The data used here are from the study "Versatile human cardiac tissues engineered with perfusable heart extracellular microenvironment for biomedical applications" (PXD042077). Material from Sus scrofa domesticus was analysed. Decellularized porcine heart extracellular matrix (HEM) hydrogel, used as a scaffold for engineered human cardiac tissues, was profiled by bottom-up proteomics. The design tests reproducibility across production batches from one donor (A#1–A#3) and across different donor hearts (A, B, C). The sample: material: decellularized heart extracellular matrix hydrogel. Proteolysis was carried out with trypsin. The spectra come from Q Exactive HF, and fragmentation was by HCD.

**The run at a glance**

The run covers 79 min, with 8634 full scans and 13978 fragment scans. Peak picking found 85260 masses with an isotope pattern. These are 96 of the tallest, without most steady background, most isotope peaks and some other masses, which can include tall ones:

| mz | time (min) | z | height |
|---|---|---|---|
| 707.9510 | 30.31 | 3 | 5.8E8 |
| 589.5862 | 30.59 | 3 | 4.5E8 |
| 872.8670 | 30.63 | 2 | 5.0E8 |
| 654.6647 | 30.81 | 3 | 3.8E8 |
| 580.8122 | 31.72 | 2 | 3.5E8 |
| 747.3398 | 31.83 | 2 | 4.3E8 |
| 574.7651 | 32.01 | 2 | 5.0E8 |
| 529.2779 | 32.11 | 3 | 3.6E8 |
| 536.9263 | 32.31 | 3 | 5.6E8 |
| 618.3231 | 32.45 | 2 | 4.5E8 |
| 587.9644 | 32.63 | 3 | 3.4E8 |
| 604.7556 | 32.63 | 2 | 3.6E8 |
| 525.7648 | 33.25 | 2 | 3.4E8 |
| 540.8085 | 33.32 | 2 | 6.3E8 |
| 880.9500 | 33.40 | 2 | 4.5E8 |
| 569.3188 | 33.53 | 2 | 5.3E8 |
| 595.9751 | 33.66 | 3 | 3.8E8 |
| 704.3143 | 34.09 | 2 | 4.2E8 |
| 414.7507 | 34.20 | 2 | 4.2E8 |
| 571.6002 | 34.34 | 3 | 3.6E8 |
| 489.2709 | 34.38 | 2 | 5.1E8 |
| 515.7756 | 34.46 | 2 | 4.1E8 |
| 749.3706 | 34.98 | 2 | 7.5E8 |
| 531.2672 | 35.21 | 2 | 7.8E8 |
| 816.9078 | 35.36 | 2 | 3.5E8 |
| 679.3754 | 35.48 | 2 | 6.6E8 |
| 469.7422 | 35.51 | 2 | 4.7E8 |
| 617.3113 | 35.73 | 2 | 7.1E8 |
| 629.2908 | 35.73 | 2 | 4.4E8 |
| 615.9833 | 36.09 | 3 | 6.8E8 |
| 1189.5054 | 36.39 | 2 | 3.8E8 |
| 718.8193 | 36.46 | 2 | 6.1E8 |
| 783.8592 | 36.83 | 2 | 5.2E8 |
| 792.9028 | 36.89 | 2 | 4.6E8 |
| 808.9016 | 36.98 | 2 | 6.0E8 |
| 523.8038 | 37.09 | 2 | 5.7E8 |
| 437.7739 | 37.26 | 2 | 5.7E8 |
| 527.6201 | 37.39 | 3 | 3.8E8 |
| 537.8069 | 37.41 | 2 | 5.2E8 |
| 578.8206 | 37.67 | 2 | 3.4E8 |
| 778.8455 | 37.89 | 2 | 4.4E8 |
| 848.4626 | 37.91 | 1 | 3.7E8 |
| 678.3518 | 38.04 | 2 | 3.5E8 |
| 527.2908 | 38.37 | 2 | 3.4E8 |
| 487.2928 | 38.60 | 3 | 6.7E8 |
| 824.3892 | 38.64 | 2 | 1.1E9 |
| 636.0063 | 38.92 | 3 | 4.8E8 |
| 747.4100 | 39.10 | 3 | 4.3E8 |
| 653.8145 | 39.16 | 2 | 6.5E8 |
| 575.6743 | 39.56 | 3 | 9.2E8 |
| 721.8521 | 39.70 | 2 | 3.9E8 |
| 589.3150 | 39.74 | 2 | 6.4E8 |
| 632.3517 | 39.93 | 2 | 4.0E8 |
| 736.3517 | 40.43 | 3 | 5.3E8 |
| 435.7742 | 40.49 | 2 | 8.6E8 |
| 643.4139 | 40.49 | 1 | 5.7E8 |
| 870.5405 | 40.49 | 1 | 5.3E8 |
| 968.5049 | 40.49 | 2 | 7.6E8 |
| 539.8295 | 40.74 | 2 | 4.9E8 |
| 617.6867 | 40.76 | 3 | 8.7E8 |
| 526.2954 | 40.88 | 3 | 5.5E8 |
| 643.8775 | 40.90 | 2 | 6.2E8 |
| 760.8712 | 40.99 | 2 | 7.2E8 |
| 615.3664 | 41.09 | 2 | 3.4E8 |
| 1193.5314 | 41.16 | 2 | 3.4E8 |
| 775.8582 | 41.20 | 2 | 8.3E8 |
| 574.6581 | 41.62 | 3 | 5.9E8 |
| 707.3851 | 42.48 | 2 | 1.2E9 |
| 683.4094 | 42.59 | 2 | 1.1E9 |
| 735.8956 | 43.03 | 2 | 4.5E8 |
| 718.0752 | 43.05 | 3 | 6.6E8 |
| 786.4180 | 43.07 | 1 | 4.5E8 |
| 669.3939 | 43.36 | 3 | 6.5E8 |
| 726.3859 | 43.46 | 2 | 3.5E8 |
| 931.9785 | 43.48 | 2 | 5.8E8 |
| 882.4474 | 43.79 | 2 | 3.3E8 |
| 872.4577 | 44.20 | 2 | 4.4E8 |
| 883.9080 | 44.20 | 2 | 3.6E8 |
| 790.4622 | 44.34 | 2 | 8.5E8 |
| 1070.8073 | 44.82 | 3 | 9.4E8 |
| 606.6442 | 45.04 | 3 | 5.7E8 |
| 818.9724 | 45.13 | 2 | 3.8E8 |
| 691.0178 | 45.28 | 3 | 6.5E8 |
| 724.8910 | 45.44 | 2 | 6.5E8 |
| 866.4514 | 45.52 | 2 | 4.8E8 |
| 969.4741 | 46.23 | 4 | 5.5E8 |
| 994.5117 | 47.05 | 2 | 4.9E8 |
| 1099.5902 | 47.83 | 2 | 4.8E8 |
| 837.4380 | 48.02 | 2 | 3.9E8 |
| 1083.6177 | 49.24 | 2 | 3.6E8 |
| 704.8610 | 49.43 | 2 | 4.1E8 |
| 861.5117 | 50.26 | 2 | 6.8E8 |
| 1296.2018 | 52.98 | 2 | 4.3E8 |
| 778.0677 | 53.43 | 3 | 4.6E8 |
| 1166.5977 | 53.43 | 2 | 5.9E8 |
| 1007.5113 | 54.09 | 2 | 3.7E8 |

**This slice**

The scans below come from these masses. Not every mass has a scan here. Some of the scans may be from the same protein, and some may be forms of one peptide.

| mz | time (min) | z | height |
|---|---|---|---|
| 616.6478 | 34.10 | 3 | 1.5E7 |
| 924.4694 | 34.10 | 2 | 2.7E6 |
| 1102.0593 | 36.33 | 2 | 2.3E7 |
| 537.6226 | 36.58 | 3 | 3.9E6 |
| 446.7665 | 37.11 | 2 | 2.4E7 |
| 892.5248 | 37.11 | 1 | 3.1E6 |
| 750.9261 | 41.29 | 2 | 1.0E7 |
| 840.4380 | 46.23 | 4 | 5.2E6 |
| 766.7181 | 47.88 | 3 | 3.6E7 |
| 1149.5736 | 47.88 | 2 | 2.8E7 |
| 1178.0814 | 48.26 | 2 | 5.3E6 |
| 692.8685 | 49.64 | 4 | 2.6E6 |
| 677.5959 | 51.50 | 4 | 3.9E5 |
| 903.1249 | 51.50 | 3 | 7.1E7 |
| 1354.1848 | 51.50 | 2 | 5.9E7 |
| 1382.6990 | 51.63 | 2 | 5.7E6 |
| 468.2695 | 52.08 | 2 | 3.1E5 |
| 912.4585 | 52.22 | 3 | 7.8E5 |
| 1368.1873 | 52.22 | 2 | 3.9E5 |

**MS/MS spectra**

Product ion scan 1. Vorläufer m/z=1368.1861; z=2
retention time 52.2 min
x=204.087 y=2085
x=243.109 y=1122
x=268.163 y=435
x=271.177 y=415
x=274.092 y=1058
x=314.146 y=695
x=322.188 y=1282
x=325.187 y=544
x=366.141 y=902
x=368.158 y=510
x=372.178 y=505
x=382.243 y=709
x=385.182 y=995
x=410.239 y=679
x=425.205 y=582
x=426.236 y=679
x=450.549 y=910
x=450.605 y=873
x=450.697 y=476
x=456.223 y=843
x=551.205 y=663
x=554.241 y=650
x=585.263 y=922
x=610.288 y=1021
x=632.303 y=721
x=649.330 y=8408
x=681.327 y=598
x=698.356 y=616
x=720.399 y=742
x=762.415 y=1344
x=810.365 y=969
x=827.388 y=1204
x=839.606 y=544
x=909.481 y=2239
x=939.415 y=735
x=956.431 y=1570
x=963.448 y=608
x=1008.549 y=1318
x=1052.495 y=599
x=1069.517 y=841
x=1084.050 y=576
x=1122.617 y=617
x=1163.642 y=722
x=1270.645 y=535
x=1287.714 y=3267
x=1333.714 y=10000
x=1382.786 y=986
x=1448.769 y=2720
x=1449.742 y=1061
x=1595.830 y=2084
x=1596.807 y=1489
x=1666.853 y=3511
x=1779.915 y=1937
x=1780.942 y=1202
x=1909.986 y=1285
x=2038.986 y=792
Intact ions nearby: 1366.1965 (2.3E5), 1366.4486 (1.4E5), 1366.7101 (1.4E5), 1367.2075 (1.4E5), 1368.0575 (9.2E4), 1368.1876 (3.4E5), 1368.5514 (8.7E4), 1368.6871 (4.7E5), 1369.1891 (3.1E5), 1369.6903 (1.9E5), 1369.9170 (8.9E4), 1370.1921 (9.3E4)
Matched peaks:
- int(NQ), 243.109
- int(ANQ), 314.146
- y_2, 322.188
- b_4-NH3, 368.158
- int(ELE), 372.178
- b_4, 385.182
- b_5, 456.223
- b_6, 585.263
- y_5-NH3, 632.303
- y_5, 649.330
- b_7-NH3, 681.327
- b_7, 698.356
- y_6, 762.415
- b_8-NH3, 810.365
- b_8, 827.388
- y_7, 909.481
- b_9-NH3, 939.415
- b_9, 956.431
- y_8, 1008.549
- b_10-NH3, 1052.495
- b_10, 1069.517
- y_11, 1333.714
- y_13, 1595.830
- y_14, 1666.853
- y_15, 1779.915
Peptide call: AANQAELEEIAFDPS(fo)LVFIPTEFR [probable]
Protein: a variant or close relative of Collagen alpha-3(VI) chain (COL6A3, A0A8D0XST9)

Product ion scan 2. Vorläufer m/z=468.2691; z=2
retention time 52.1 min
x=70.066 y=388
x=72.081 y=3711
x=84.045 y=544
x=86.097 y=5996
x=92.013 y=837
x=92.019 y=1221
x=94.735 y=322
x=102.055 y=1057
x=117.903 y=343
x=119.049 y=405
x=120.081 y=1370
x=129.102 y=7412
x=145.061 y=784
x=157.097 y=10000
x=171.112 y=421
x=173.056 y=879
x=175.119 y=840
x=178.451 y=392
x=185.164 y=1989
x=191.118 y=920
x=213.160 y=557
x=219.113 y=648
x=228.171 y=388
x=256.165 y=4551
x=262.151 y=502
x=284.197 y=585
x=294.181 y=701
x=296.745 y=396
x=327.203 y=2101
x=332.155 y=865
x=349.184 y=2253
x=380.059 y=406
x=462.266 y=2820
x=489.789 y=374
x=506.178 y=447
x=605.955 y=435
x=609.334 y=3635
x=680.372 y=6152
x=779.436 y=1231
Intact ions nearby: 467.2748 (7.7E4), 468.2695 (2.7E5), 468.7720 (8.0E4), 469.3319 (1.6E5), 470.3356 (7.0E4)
Matched peaks:
- immonium V, 72.081
- immonium L/I, 86.097
- immonium F, 120.081
- a_1, 129.102
- b_1, 157.097
- int(VA), 171.112
- y_1, 175.119
- int(AF-CO), 191.118
- int(AF), 219.113
- a_2, 228.171
- b_2, 256.165
- y_2, 262.151
- b_3, 327.203
- y_3-NH3, 332.155
- y_3, 349.184
- y_4, 462.266
- y_5, 609.334
- y_6, 680.372
- y_7, 779.436
Peptide call: (carb)-LVAFLSSR [probable]
Protein: a variant or close relative of Collagen alpha-3(VI) chain (COL6A3, A0A8D0XST9)

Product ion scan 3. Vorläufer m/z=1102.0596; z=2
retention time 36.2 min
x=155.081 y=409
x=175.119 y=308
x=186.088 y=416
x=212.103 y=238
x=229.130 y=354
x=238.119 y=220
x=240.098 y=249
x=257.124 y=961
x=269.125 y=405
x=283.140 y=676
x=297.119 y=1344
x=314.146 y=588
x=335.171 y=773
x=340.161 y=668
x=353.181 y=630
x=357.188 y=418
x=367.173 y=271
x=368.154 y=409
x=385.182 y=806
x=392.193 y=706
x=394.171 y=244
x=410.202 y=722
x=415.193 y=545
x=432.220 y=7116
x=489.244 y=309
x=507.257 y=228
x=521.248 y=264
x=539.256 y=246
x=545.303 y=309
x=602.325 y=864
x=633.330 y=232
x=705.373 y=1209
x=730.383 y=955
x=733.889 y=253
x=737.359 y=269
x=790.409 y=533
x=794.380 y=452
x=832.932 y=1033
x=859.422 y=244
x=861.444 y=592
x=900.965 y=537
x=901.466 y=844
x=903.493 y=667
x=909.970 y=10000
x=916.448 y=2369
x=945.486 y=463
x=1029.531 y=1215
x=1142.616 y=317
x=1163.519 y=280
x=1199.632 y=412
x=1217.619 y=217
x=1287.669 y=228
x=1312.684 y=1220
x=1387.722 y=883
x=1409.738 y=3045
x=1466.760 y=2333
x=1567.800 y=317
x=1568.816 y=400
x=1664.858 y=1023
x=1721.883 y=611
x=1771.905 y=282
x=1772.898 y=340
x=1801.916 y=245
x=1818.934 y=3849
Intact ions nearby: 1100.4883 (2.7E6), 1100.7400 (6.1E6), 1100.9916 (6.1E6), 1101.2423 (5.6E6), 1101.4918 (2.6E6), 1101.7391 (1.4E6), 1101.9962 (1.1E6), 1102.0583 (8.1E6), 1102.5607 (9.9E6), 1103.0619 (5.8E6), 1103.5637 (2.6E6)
Matched peaks:
- int(PG), 155.081
- y_1, 175.119
- int(QG), 186.088
- a_3, 229.130
- b_3-NH3, 240.098
- b_3, 257.124
- int(GAPG), 283.140
- b_4-NH3, 297.119
- b_4, 314.146
- int(PGPT), 353.181
- a_5, 357.188
- b_5-H2O, 367.173
- b_5-NH3, 368.154
- b_5, 385.182
- int(PGPTG), 410.202
- y_4-NH3, 415.193
- y_4, 432.220
- int(PGPTGP), 507.257
- b_7-H2O, 521.248
- b_7, 539.256
- y_5, 545.303
- y_6, 602.325
- y_14++, 705.373
- y_7, 730.383
- y_15++, 733.889
- b_9, 737.359
- b_10, 794.380
- y_17++, 832.932
- y_8, 859.422
- y_18++, 861.444
- y_19-H2O++, 900.965
- y_19-H2O++ iso1, 901.466
- y_19++, 909.970
- y_9, 916.448
- y_20++, 945.486
- y_10, 1029.531
- y_11, 1142.616
- y_12, 1199.632
- b_15, 1287.669
- y_13, 1312.684
- y_14, 1409.738
- y_15, 1466.760
- y_16, 1567.800
- y_16 iso1, 1568.816
- y_17, 1664.858
- y_18, 1721.883
- b_20, 1771.905
- b_20 iso1, 1772.898
- y_19-NH3, 1801.916
- y_19, 1818.934
Peptide call: GAQGAPGPTGPP(ox)GLIGEQGIP(ox)GSR [likely]
Protein: a variant or close relative of Collagen alpha-3(VI) chain (COL6A3, A0A8D0XST9), if the peptide is right

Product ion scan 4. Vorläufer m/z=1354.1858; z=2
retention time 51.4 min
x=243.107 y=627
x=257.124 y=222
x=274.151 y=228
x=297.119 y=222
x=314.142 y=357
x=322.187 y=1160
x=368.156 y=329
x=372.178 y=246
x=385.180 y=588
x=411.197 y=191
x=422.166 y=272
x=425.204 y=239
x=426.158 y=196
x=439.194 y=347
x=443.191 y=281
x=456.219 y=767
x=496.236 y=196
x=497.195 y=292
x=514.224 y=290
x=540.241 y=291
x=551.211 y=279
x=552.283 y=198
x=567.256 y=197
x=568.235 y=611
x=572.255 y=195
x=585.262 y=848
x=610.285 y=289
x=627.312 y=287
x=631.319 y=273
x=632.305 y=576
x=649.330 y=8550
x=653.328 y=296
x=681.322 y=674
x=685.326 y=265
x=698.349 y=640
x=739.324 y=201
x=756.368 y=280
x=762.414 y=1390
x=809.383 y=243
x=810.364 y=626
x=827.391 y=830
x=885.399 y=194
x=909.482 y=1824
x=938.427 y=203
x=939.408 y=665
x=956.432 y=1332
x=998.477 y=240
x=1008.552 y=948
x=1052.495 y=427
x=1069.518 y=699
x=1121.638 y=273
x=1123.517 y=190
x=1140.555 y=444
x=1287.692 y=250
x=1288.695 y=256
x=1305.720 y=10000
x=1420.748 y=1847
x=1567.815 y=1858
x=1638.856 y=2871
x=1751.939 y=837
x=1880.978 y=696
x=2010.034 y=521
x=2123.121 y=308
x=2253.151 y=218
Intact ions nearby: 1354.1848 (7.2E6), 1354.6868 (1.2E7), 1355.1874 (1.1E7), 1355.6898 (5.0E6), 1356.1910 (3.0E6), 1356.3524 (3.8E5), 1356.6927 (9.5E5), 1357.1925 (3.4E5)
Compared with scan 1, this peptide measures about 28.00 Da lighter. Recurring here: scan 1's b_8, b_9, b_10, y_2, y_5, y_6, y_7 and y_8. Shifted by that mass: scan 1's y_11 to 1305.720, y_13 to 1567.815, y_14 to 1638.856, y_15 to 1751.939.
Matched peaks:
- int(NQ), 243.107
- b_3, 257.124
- y_2, 322.187
- b_4-NH3, 368.156
- int(ELE), 372.178
- b_4, 385.180
- b_5-NH3, 439.194
- int(NQAE), 443.191
- b_5, 456.219
- y_4, 552.283
- b_6-H2O, 567.256
- b_6-NH3, 568.235
- b_6, 585.262
- y_5-H2O, 631.319
- y_5-NH3, 632.305
- y_5, 649.330
- b_7-NH3, 681.322
- b_7, 698.349
- y_6, 762.414
- b_8-H2O, 809.383
- b_8-NH3, 810.364
- b_8, 827.391
- y_7, 909.482
- b_9-H2O, 938.427
- b_9-NH3, 939.408
- b_9, 956.432
- y_8, 1008.552
- b_10-NH3, 1052.495
- b_10, 1069.518
- y_9, 1121.638
- b_11-NH3, 1123.517
- b_11, 1140.555
- y_11-NH3, 1288.695
- y_11, 1305.720
- y_12, 1420.748
- y_13, 1567.815
- y_14, 1638.856
- y_15, 1751.939
- y_16, 1880.978
- y_17, 2010.034
- y_18, 2123.121
Peptide call: AANQAELEEIAFDPSLVFIPTEFR [confident]
Protein: a variant or close relative of Collagen alpha-3(VI) chain (COL6A3, A0A8D0XST9)

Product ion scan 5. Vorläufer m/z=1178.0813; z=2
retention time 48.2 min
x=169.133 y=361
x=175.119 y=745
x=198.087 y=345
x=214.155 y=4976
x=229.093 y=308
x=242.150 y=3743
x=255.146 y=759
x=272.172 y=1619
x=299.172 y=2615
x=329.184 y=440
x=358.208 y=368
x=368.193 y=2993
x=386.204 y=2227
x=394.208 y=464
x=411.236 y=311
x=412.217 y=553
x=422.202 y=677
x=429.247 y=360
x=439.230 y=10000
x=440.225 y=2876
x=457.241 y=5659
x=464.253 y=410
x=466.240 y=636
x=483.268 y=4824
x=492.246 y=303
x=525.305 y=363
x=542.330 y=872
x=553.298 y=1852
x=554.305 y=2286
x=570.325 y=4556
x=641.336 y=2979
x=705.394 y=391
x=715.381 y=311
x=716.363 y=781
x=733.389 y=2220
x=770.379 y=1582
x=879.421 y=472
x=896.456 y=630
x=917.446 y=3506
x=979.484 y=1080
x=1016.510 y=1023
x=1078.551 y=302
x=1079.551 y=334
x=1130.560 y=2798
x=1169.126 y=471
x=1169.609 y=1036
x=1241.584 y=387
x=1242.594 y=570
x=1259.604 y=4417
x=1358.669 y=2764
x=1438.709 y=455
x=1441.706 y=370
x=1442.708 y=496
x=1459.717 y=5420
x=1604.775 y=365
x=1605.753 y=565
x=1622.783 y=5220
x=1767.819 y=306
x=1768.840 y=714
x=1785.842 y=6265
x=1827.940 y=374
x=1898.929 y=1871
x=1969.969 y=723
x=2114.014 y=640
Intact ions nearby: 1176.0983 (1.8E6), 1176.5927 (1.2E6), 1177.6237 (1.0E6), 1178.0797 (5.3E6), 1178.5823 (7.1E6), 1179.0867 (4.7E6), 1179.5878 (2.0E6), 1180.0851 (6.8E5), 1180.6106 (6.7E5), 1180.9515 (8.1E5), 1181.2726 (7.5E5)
Matched peaks:
- y_1, 175.119
- a_2, 214.155
- b_2, 242.150
- y_2-NH3, 255.146
- y_2, 272.172
- b_3, 299.172
- int(LGSA), 329.184
- a_4, 358.208
- b_4-H2O, 368.193
- b_4, 386.204
- a_5, 429.247
- b_5-H2O, 439.230
- b_5, 457.241
- y_4-NH3, 466.240
- y_4, 483.268
- a_6, 542.330
- y_5, 554.305
- b_6, 570.325
- y_6, 641.336
- a_7, 705.394
- b_7-H2O, 715.381
- b_7, 733.389
- y_7, 770.379
- b_8, 896.456
- y_8, 917.446
- b_9-H2O, 979.484
- y_9, 1016.510
- b_10-H2O, 1078.551
- b_10-H2O iso1, 1079.551
- y_10, 1130.560
- y_11-H2O, 1241.584
- y_11-H2O iso1, 1242.594
- y_11, 1259.604
- y_12, 1358.669
- b_13, 1438.709
- y_13-H2O, 1441.706
- y_13-H2O iso1, 1442.708
- y_13, 1459.717
- y_14-H2O, 1604.775
- y_14-NH3, 1605.753
- y_14, 1622.783
- y_15, 1785.842
- y_16, 1898.929
- b_18, 1969.969
- y_19, 2114.014
Peptide call: (cam)-ALGSAIYYTVENVFESAPNPR [possible]
Protein: a variant or close relative of Collagen alpha-3(VI) chain (COL6A3, A0A8D0XST9), if the peptide is right

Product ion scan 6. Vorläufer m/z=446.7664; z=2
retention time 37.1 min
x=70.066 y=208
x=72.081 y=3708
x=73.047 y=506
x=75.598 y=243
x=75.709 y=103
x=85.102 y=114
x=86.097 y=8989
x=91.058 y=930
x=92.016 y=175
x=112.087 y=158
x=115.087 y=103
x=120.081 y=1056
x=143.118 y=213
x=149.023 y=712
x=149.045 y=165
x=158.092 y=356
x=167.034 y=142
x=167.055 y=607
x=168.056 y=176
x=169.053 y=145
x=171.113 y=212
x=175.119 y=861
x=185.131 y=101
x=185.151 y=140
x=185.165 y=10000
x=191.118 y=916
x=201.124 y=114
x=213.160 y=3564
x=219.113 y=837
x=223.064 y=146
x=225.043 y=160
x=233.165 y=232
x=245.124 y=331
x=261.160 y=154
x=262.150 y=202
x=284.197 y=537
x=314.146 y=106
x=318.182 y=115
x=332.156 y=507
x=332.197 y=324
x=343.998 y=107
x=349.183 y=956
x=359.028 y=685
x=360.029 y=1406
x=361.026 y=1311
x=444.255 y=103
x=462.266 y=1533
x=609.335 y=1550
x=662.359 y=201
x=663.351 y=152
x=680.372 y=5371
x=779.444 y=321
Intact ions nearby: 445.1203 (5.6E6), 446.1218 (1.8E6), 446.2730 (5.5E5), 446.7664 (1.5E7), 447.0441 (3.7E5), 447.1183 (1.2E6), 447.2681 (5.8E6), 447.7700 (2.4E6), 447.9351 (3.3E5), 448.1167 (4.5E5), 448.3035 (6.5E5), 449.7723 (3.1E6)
Against scan 2, the neutral mass is about 43.01 Da lighter. The peaks in common include that scan's y_1, y_2, y_3, y_4, y_5, y_6 and y_7. Moved by the same mass: scan 2's b_2 to 213.160, b_3 to 284.197.
Matched peaks:
- immonium V, 72.081
- immonium L/I, 86.097
- immonium R-NH3, 112.087
- immonium F, 120.081
- int(VA-CO), 143.118
- y_1-NH3, 158.092
- int(VA), 171.113
- y_1, 175.119
- a_2, 185.165
- int(AF-CO), 191.118
- int(LS), 201.124
- b_2, 213.160
- int(AF), 219.113
- int(FL-CO), 233.165
- y_2-NH3, 245.124
- int(FL), 261.160
- y_2, 262.150
- b_3, 284.197
- int(VAF), 318.182
- y_3-NH3, 332.156
- int(AFL), 332.197
- y_3, 349.183
- y_4-H2O, 444.255
- y_4, 462.266
- y_5, 609.335
- y_6-H2O, 662.359
- y_6-NH3, 663.351
- y_6, 680.372
- y_7, 779.444
Peptide call: LVAFLSSR [confident]
Protein: a variant or close relative of Collagen alpha-3(VI) chain (COL6A3, A0A8D0XST9)

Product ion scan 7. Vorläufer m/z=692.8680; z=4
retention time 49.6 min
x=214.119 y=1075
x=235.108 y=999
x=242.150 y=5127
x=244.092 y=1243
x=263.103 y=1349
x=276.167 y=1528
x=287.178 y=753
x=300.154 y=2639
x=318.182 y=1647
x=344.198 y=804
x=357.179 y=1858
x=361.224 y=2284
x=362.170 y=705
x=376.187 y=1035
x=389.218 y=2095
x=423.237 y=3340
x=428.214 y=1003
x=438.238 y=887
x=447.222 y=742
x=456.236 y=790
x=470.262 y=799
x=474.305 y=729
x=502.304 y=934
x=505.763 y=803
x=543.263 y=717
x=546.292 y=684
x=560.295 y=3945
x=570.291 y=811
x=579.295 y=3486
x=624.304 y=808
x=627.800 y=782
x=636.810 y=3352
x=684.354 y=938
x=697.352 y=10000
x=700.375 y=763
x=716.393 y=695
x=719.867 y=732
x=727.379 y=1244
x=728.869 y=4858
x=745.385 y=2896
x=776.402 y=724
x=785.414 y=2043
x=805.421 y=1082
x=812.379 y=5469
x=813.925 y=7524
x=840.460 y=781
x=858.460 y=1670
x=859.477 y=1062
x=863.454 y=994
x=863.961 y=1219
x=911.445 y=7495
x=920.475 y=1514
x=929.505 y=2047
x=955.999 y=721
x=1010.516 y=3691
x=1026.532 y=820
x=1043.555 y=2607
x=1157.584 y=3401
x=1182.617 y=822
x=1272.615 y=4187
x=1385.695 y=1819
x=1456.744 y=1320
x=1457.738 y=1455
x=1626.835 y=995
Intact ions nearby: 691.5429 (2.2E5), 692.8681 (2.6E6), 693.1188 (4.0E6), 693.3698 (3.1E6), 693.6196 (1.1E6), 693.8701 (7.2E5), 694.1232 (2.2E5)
Matched peaks:
- int(NV), 214.119
- int(DF-CO), 235.108
- b_3, 242.150
- int(GGE), 244.092
- int(DF), 263.103
- y_2, 276.167
- int(GEL), 300.154
- int(LGF), 318.182
- int(LGGE), 357.179
- a_4, 361.224
- int(DFV), 362.170
- int(LDF), 376.187
- b_4, 389.218
- y_3, 423.237
- int(ELAN), 428.214
- y_7-H2O++, 447.222
- y_7++, 456.236
- a_5, 474.305
- b_5, 502.304
- y_8++, 505.763
- y_4-NH3, 543.263
- y_4, 560.295
- y_9-H2O++, 570.291
- y_9++, 579.295
- y_10-H2O++, 627.800
- y_10++, 636.810
- y_11-H2O++, 684.354
- y_5, 697.352
- y_12-H2O++, 719.867
- b_8-H2O, 727.379
- y_12++, 728.869
- b_8, 745.385
- y_13-H2O++, 776.402
- y_13++, 785.414
- y_14-NH3++, 805.421
- y_6, 812.379
- y_14++, 813.925
- b_9-H2O, 840.460
- b_9, 858.460
- y_15++, 863.454
- y_15++ iso1, 863.961
- y_7, 911.445
- y_16++, 920.475
- b_10, 929.505
- y_17++, 955.999
- y_8, 1010.516
- b_11-NH3, 1026.532
- b_11, 1043.555
- y_9, 1157.584
- b_13-NH3, 1182.617
- y_10, 1272.615
- y_11, 1385.695
- y_12, 1456.744
- y_12 iso1, 1457.738
- y_14, 1626.835
Peptide call: ALGFLGGELANVGLALDFVVDHHFTR [confident]
Protein: Collagen alpha-3(VI) chain (COL6A3, A0A8D0XST9)

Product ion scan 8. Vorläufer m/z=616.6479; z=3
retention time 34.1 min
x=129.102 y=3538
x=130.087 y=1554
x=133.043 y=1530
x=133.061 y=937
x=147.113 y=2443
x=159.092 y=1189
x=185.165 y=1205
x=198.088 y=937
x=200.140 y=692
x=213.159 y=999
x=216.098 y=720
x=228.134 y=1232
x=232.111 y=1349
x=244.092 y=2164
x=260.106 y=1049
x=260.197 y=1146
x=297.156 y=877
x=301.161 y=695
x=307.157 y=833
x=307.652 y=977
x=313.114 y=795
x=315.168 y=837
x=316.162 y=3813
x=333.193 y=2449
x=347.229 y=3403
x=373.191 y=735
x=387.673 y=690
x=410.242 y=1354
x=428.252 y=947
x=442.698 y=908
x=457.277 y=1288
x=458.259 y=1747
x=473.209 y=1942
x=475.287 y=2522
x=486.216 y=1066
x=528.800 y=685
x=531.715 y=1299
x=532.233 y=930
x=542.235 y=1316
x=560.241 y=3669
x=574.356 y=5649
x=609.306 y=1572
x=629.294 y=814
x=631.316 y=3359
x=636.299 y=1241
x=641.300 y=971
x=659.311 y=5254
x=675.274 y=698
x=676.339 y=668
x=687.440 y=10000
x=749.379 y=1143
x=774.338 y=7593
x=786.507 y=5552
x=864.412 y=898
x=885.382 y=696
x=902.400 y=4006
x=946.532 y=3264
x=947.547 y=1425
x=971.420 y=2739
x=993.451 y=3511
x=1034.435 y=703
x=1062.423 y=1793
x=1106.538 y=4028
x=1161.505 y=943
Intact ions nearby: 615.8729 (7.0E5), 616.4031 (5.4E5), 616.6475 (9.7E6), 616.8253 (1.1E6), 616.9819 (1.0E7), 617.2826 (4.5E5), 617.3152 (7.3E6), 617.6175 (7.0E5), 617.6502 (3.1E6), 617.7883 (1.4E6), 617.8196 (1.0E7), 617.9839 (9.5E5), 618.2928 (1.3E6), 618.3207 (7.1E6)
Matched peaks:
- y_1-H2O, 129.102
- y_1-NH3, 130.087
- immonium C(cam), 133.043
- y_1, 147.113
- int(VL-CO), 185.165
- int(QS-H2O), 198.088
- int(VQ-CO), 200.140
- int(VL), 213.159
- int(QS), 216.098
- int(VQ), 228.134
- int(C(cam)V-CO), 232.111
- int(DQ), 244.092
- int(C(cam)V), 260.106
- y_2, 260.197
- int(VQS-H2O), 297.156
- b_3, 301.161
- int(VQS), 315.168
- y_3, 347.229
- int(C(cam)VL), 373.191
- b_8++, 387.673
- int(LVQS), 428.252
- b_9-H2O++, 442.698
- y_4-H2O, 457.277
- y_4-NH3, 458.259
- b_5, 473.209
- y_4, 475.287
- y_9-H2O++, 528.800
- b_10++, 531.715
- b_6-H2O, 542.235
- b_6, 560.241
- y_5, 574.356
- a_7, 631.316
- b_7-H2O, 641.300
- b_7, 659.311
- y_6, 687.440
- b_8, 774.338
- y_7, 786.507
- b_9-NH3, 885.382
- b_9, 902.400
- y_8, 946.532
- a_10, 1034.435
- b_10, 1062.423
- b_11, 1161.505
Peptide call: GSRGDSVDQC(cam)VLVQSIK [confident]
Protein: a variant or close relative of Collagen alpha-3(VI) chain (COL6A3, A0A8D0XST9)

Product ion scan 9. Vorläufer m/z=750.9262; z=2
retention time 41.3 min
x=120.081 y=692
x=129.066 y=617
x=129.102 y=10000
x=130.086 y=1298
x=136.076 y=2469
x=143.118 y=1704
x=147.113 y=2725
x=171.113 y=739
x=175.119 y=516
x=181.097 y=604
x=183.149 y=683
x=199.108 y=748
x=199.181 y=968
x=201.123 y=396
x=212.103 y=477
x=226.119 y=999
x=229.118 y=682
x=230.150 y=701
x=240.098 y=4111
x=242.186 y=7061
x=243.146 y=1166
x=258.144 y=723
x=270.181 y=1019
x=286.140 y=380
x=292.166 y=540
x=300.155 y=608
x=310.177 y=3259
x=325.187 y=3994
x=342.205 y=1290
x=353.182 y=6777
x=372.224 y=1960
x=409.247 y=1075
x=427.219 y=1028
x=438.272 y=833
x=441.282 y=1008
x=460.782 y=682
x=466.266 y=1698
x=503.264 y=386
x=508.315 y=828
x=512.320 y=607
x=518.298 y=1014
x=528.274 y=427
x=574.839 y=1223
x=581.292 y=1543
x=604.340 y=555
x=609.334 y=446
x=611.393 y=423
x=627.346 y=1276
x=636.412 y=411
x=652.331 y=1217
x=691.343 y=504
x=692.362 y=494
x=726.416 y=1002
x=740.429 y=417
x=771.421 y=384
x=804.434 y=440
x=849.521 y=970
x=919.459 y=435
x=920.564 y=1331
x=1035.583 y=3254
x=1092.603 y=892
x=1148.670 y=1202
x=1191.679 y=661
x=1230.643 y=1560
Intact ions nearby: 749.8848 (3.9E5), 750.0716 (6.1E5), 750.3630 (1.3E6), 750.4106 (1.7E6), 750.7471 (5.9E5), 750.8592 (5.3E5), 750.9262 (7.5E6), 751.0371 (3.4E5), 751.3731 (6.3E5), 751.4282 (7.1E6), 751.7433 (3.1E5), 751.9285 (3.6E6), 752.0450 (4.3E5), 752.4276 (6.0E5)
Matched peaks:
- y_1-H2O, 129.102
- y_1-NH3, 130.086
- immonium Y, 136.076
- int(AV-CO), 143.118
- y_1, 147.113
- int(AV), 171.113
- int(ID-CO), 201.123
- a_2, 212.103
- int(ID), 229.118
- b_2, 240.098
- int(NK), 243.146
- int(DAV), 286.140
- y_2-H2O, 292.166
- int(IDA), 300.155
- y_2, 310.177
- a_3, 325.187
- int(IID), 342.205
- b_3, 353.182
- y_3, 409.247
- a_4, 438.272
- int(VNKV), 441.282
- y_8++, 460.782
- b_4, 466.266
- y_4, 508.315
- y_9++, 518.298
- y_10++, 574.839
- b_5, 581.292
- y_5, 636.412
- b_6, 652.331
- y_7, 849.521
- y_8, 920.564
- y_9, 1035.583
- b_10, 1092.603
- y_10, 1148.670
- b_11, 1191.679
Peptide call: (pyro)-QQIIDAVNKVVYK [confident]
Protein: a variant or close relative of Collagen alpha-3(VI) chain (COL6A3, A0A8D0XST9)

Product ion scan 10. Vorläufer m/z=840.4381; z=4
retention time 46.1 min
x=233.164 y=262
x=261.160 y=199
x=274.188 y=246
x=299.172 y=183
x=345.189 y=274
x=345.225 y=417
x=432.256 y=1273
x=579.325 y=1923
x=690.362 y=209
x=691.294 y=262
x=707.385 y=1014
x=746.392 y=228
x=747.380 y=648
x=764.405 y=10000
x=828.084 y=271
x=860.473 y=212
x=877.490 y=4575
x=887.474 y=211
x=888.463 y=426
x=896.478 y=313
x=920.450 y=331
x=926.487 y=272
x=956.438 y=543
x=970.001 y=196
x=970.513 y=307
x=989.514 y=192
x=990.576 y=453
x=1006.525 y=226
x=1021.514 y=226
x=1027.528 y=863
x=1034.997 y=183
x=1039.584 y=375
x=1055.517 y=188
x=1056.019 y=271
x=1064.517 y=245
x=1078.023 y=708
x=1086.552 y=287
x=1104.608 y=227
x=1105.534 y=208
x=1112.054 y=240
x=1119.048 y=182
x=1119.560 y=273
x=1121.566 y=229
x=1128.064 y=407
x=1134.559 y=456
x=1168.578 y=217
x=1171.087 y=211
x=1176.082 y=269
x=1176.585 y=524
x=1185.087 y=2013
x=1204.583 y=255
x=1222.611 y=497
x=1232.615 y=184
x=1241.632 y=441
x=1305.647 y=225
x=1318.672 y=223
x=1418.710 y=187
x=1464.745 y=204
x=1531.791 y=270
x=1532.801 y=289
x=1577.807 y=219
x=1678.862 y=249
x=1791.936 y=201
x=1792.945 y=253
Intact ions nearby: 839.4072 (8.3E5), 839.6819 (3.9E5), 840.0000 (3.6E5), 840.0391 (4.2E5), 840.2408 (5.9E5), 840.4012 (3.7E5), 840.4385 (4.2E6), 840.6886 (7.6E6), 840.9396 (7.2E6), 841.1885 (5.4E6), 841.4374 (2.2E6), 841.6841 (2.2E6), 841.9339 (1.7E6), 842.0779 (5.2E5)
Matched peaks:
- int(LF-CO), 233.164
- int(LF), 261.160
- y_2, 274.188
- int(LGQ), 299.172
- y_6-H2O++, 345.189
- y_3, 345.225
- y_4, 432.256
- y_5, 579.325
- y_6-NH3, 690.362
- y_6, 707.385
- y_7-H2O, 746.392
- y_7-NH3, 747.380
- y_7, 764.405
- b_23+++, 828.084
- y_8-NH3, 860.473
- y_8, 877.490
- b_16-H2O++, 887.474
- b_16++, 896.478
- b_17++, 970.001
- y_9, 990.576
- b_18++, 1027.528
- y_30+++, 1086.552
- y_10, 1104.608
- b_21-H2O++, 1119.048
- b_21-NH3++, 1119.560
- b_21++, 1128.064
- b_22-H2O++, 1176.082
- b_22-NH3++, 1176.585
- b_22++, 1185.087
- b_23-H2O++, 1232.615
- b_23++, 1241.632
- b_13, 1418.710
- b_14, 1531.791
- b_14 iso1, 1532.801
- b_15, 1678.862
- b_16, 1791.936
- b_16 iso1, 1792.945
Peptide call: TLSGTTEESKRDILFLFDGSGNLLGQFSAVR [confident]
Protein: a variant or close relative of Collagen alpha-3(VI) chain (COL6A3, A0A8D0XST9)

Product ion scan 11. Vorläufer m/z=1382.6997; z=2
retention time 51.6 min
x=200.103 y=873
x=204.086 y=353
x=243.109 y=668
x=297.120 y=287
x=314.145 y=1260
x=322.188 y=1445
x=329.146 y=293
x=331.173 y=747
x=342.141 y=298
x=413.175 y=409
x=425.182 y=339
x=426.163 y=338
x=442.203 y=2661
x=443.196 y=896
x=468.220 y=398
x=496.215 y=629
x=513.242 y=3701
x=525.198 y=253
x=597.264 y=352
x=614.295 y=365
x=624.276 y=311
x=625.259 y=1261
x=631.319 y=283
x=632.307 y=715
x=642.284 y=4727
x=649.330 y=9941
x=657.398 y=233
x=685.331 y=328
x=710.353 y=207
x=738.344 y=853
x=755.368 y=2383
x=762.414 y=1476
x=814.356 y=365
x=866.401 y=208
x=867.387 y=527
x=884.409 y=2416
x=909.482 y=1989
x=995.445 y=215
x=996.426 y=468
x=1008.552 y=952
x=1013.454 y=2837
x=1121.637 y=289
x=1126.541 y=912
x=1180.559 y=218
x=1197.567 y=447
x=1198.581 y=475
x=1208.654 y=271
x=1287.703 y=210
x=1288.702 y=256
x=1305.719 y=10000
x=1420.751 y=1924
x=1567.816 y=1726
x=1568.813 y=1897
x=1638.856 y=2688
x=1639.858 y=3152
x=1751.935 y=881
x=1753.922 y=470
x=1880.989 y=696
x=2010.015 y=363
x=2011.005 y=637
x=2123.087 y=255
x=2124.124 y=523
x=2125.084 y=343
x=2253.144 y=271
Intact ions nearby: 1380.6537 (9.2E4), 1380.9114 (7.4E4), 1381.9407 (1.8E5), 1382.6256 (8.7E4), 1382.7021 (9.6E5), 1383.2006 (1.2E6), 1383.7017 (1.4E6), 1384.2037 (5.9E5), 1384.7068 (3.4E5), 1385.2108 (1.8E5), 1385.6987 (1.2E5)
Relative to scan 4, the neutral mass is about 57.03 Da heavier. The peaks in common include that scan's y_11, y_12, y_13, y_14, y_15, y_16, y_17 and y_18. Moved by the same mass: scan 4's b_3 to 314.145, b_4 to 442.203, b_5 to 513.242, b_6 to 642.284, b_7 to 755.368.
Matched peaks:
- b_2, 200.103
- int(NQ), 243.109
- b_3-NH3, 297.120
- b_3, 314.145
- y_2, 322.188
- int(QAE), 329.146
- b_4-NH3, 425.182
- b_4, 442.203
- b_5-NH3, 496.215
- b_5, 513.242
- b_6-H2O, 624.276
- b_6-NH3, 625.259
- y_5-H2O, 631.319
- y_5-NH3, 632.307
- b_6, 642.284
- y_5, 649.330
- int(PSLVFI), 657.398
- b_7-NH3, 738.344
- b_7, 755.368
- y_6, 762.414
- b_8-H2O, 866.401
- b_8-NH3, 867.387
- b_8, 884.409
- y_7, 909.482
- b_9-H2O, 995.445
- b_9-NH3, 996.426
- y_8, 1008.552
- b_9, 1013.454
- y_9, 1121.637
- b_10, 1126.541
- b_11-NH3, 1180.559
- b_11, 1197.567
- b_11 iso1, 1198.581
- y_10, 1208.654
- y_11-H2O, 1287.703
- y_11-NH3, 1288.702
- y_11, 1305.719
- y_12, 1420.751
- y_13, 1567.816
- y_13 iso1, 1568.813
- y_14, 1638.856
- y_14 iso1, 1639.858
- y_15, 1751.935
- y_16, 1880.989
- y_17, 2010.015
- y_17 iso1, 2011.005
- y_18, 2123.087
Peptide call: (cam)-AANQAELEEIAFDPSLVFIPTEFR [likely]
Protein: a variant or close relative of Collagen alpha-3(VI) chain (COL6A3, A0A8D0XST9), if the peptide is right

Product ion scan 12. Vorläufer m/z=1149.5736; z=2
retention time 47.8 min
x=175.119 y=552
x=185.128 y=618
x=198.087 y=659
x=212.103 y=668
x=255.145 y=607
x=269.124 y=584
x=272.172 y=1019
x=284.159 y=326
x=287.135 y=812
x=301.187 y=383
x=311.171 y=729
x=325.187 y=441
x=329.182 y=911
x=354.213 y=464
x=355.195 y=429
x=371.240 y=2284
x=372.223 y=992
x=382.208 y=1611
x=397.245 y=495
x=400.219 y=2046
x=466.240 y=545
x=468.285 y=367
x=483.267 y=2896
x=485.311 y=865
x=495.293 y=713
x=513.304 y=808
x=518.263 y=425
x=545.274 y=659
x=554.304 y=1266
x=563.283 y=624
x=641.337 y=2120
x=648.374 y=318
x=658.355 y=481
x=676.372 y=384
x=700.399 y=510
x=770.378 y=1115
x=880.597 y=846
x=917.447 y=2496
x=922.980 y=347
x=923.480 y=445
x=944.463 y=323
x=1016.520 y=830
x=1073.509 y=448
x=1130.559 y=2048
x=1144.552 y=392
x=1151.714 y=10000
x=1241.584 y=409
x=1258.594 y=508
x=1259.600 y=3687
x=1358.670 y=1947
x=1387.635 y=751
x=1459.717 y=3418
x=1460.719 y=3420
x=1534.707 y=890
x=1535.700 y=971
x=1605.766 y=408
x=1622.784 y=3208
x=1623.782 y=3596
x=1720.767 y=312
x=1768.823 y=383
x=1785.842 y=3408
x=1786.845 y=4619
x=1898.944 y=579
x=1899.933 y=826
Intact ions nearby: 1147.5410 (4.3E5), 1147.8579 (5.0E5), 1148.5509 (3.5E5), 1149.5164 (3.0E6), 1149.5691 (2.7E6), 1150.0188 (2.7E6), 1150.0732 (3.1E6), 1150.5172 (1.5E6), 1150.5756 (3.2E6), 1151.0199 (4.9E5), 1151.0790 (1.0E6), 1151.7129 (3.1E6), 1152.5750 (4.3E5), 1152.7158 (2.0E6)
Matched peaks:
- y_1, 175.119
- b_2, 185.128
- int(PN), 212.103
- y_2-NH3, 255.145
- y_2, 272.172
- a_4, 301.187
- b_4-H2O, 311.171
- b_4, 329.182
- a_5, 372.223
- b_5-H2O, 382.208
- b_5, 400.219
- y_4-NH3, 466.240
- y_4, 483.267
- a_6, 485.311
- b_6-H2O, 495.293
- b_6, 513.304
- y_5, 554.304
- y_6, 641.337
- a_7, 648.374
- b_7-H2O, 658.355
- b_7, 676.372
- y_7, 770.378
- y_8, 917.447
- y_9, 1016.520
- y_10, 1130.559
- y_11-H2O, 1241.584
- y_11, 1259.600
- y_12, 1358.670
- y_13, 1459.717
- y_13 iso1, 1460.719
- y_14-NH3, 1605.766
- y_14, 1622.784
- y_14 iso1, 1623.782
- y_15-NH3, 1768.823
- y_15, 1785.842
- y_15 iso1, 1786.845
- y_16, 1898.944
- y_16 iso1, 1899.933
Peptide call: ALGSAIYYTVENVFESAPNPR [confident]
Protein: a variant or close relative of Collagen alpha-3(VI) chain (COL6A3, A0A8D0XST9)
Likely also present: ASAFNSWFENAEEDLTDPVR, charge 2, m/z 1149.52; its peaks: y_3 371.240, y_6 700.399, y_8 944.463, y_9 1073.509, y_10 1144.552, y_11 1258.594, y_12 1387.635, y_13 1534.707

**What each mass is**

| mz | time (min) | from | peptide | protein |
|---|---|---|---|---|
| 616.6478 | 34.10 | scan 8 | GSRGDSVDQC(cam)VLVQSIK | a variant or close relative of COL6A3 |
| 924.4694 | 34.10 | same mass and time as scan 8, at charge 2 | GSRGDSVDQC(cam)VLVQSIK | a variant or close relative of COL6A3 |
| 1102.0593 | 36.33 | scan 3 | GAQGAPGPTGPP(ox)GLIGEQGIP(ox)GSR (uncertain) | a variant or close relative of COL6A3, if the peptide is right |
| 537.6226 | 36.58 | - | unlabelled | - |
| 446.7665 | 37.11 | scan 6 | LVAFLSSR | a variant or close relative of COL6A3 |
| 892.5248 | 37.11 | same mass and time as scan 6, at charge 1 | LVAFLSSR | a variant or close relative of COL6A3 |
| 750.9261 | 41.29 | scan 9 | (pyro)-QQIIDAVNKVVYK | a variant or close relative of COL6A3 |
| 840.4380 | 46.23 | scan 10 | TLSGTTEESKRDILFLFDGSGNLLGQFSAVR | a variant or close relative of COL6A3 |
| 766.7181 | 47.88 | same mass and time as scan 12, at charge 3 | ALGSAIYYTVENVFESAPNPR | a variant or close relative of COL6A3 |
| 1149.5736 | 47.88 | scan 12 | ALGSAIYYTVENVFESAPNPR | a variant or close relative of COL6A3 |
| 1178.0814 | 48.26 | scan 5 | (cam)-ALGSAIYYTVENVFESAPNPR (only a guess) | a variant or close relative of COL6A3, if the peptide is right |
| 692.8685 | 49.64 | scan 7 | ALGFLGGELANVGLALDFVVDHHFTR | COL6A3 |
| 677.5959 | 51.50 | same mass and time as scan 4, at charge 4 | AANQAELEEIAFDPSLVFIPTEFR | a variant or close relative of COL6A3 |
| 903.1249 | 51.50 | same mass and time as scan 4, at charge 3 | AANQAELEEIAFDPSLVFIPTEFR | a variant or close relative of COL6A3 |
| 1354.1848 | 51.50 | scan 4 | AANQAELEEIAFDPSLVFIPTEFR | a variant or close relative of COL6A3 |
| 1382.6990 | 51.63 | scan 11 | (cam)-AANQAELEEIAFDPSLVFIPTEFR (uncertain) | a variant or close relative of COL6A3, if the peptide is right |
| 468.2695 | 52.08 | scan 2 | (carb)-LVAFLSSR | a variant or close relative of COL6A3 |
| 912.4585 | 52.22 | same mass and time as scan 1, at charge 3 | AANQAELEEIAFDPS(fo)LVFIPTEFR | a variant or close relative of COL6A3 |
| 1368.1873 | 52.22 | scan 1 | AANQAELEEIAFDPS(fo)LVFIPTEFR | a variant or close relative of COL6A3 |

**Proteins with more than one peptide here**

- Scans 1, 2, 4, 6, 7, 8, 9, 10 and 12: 7 peptides of Collagen alpha-3(VI) chain (COL6A3, A0A8D0XST9) or of its close relatives. Scans 3, 5 and 11 may belong here too.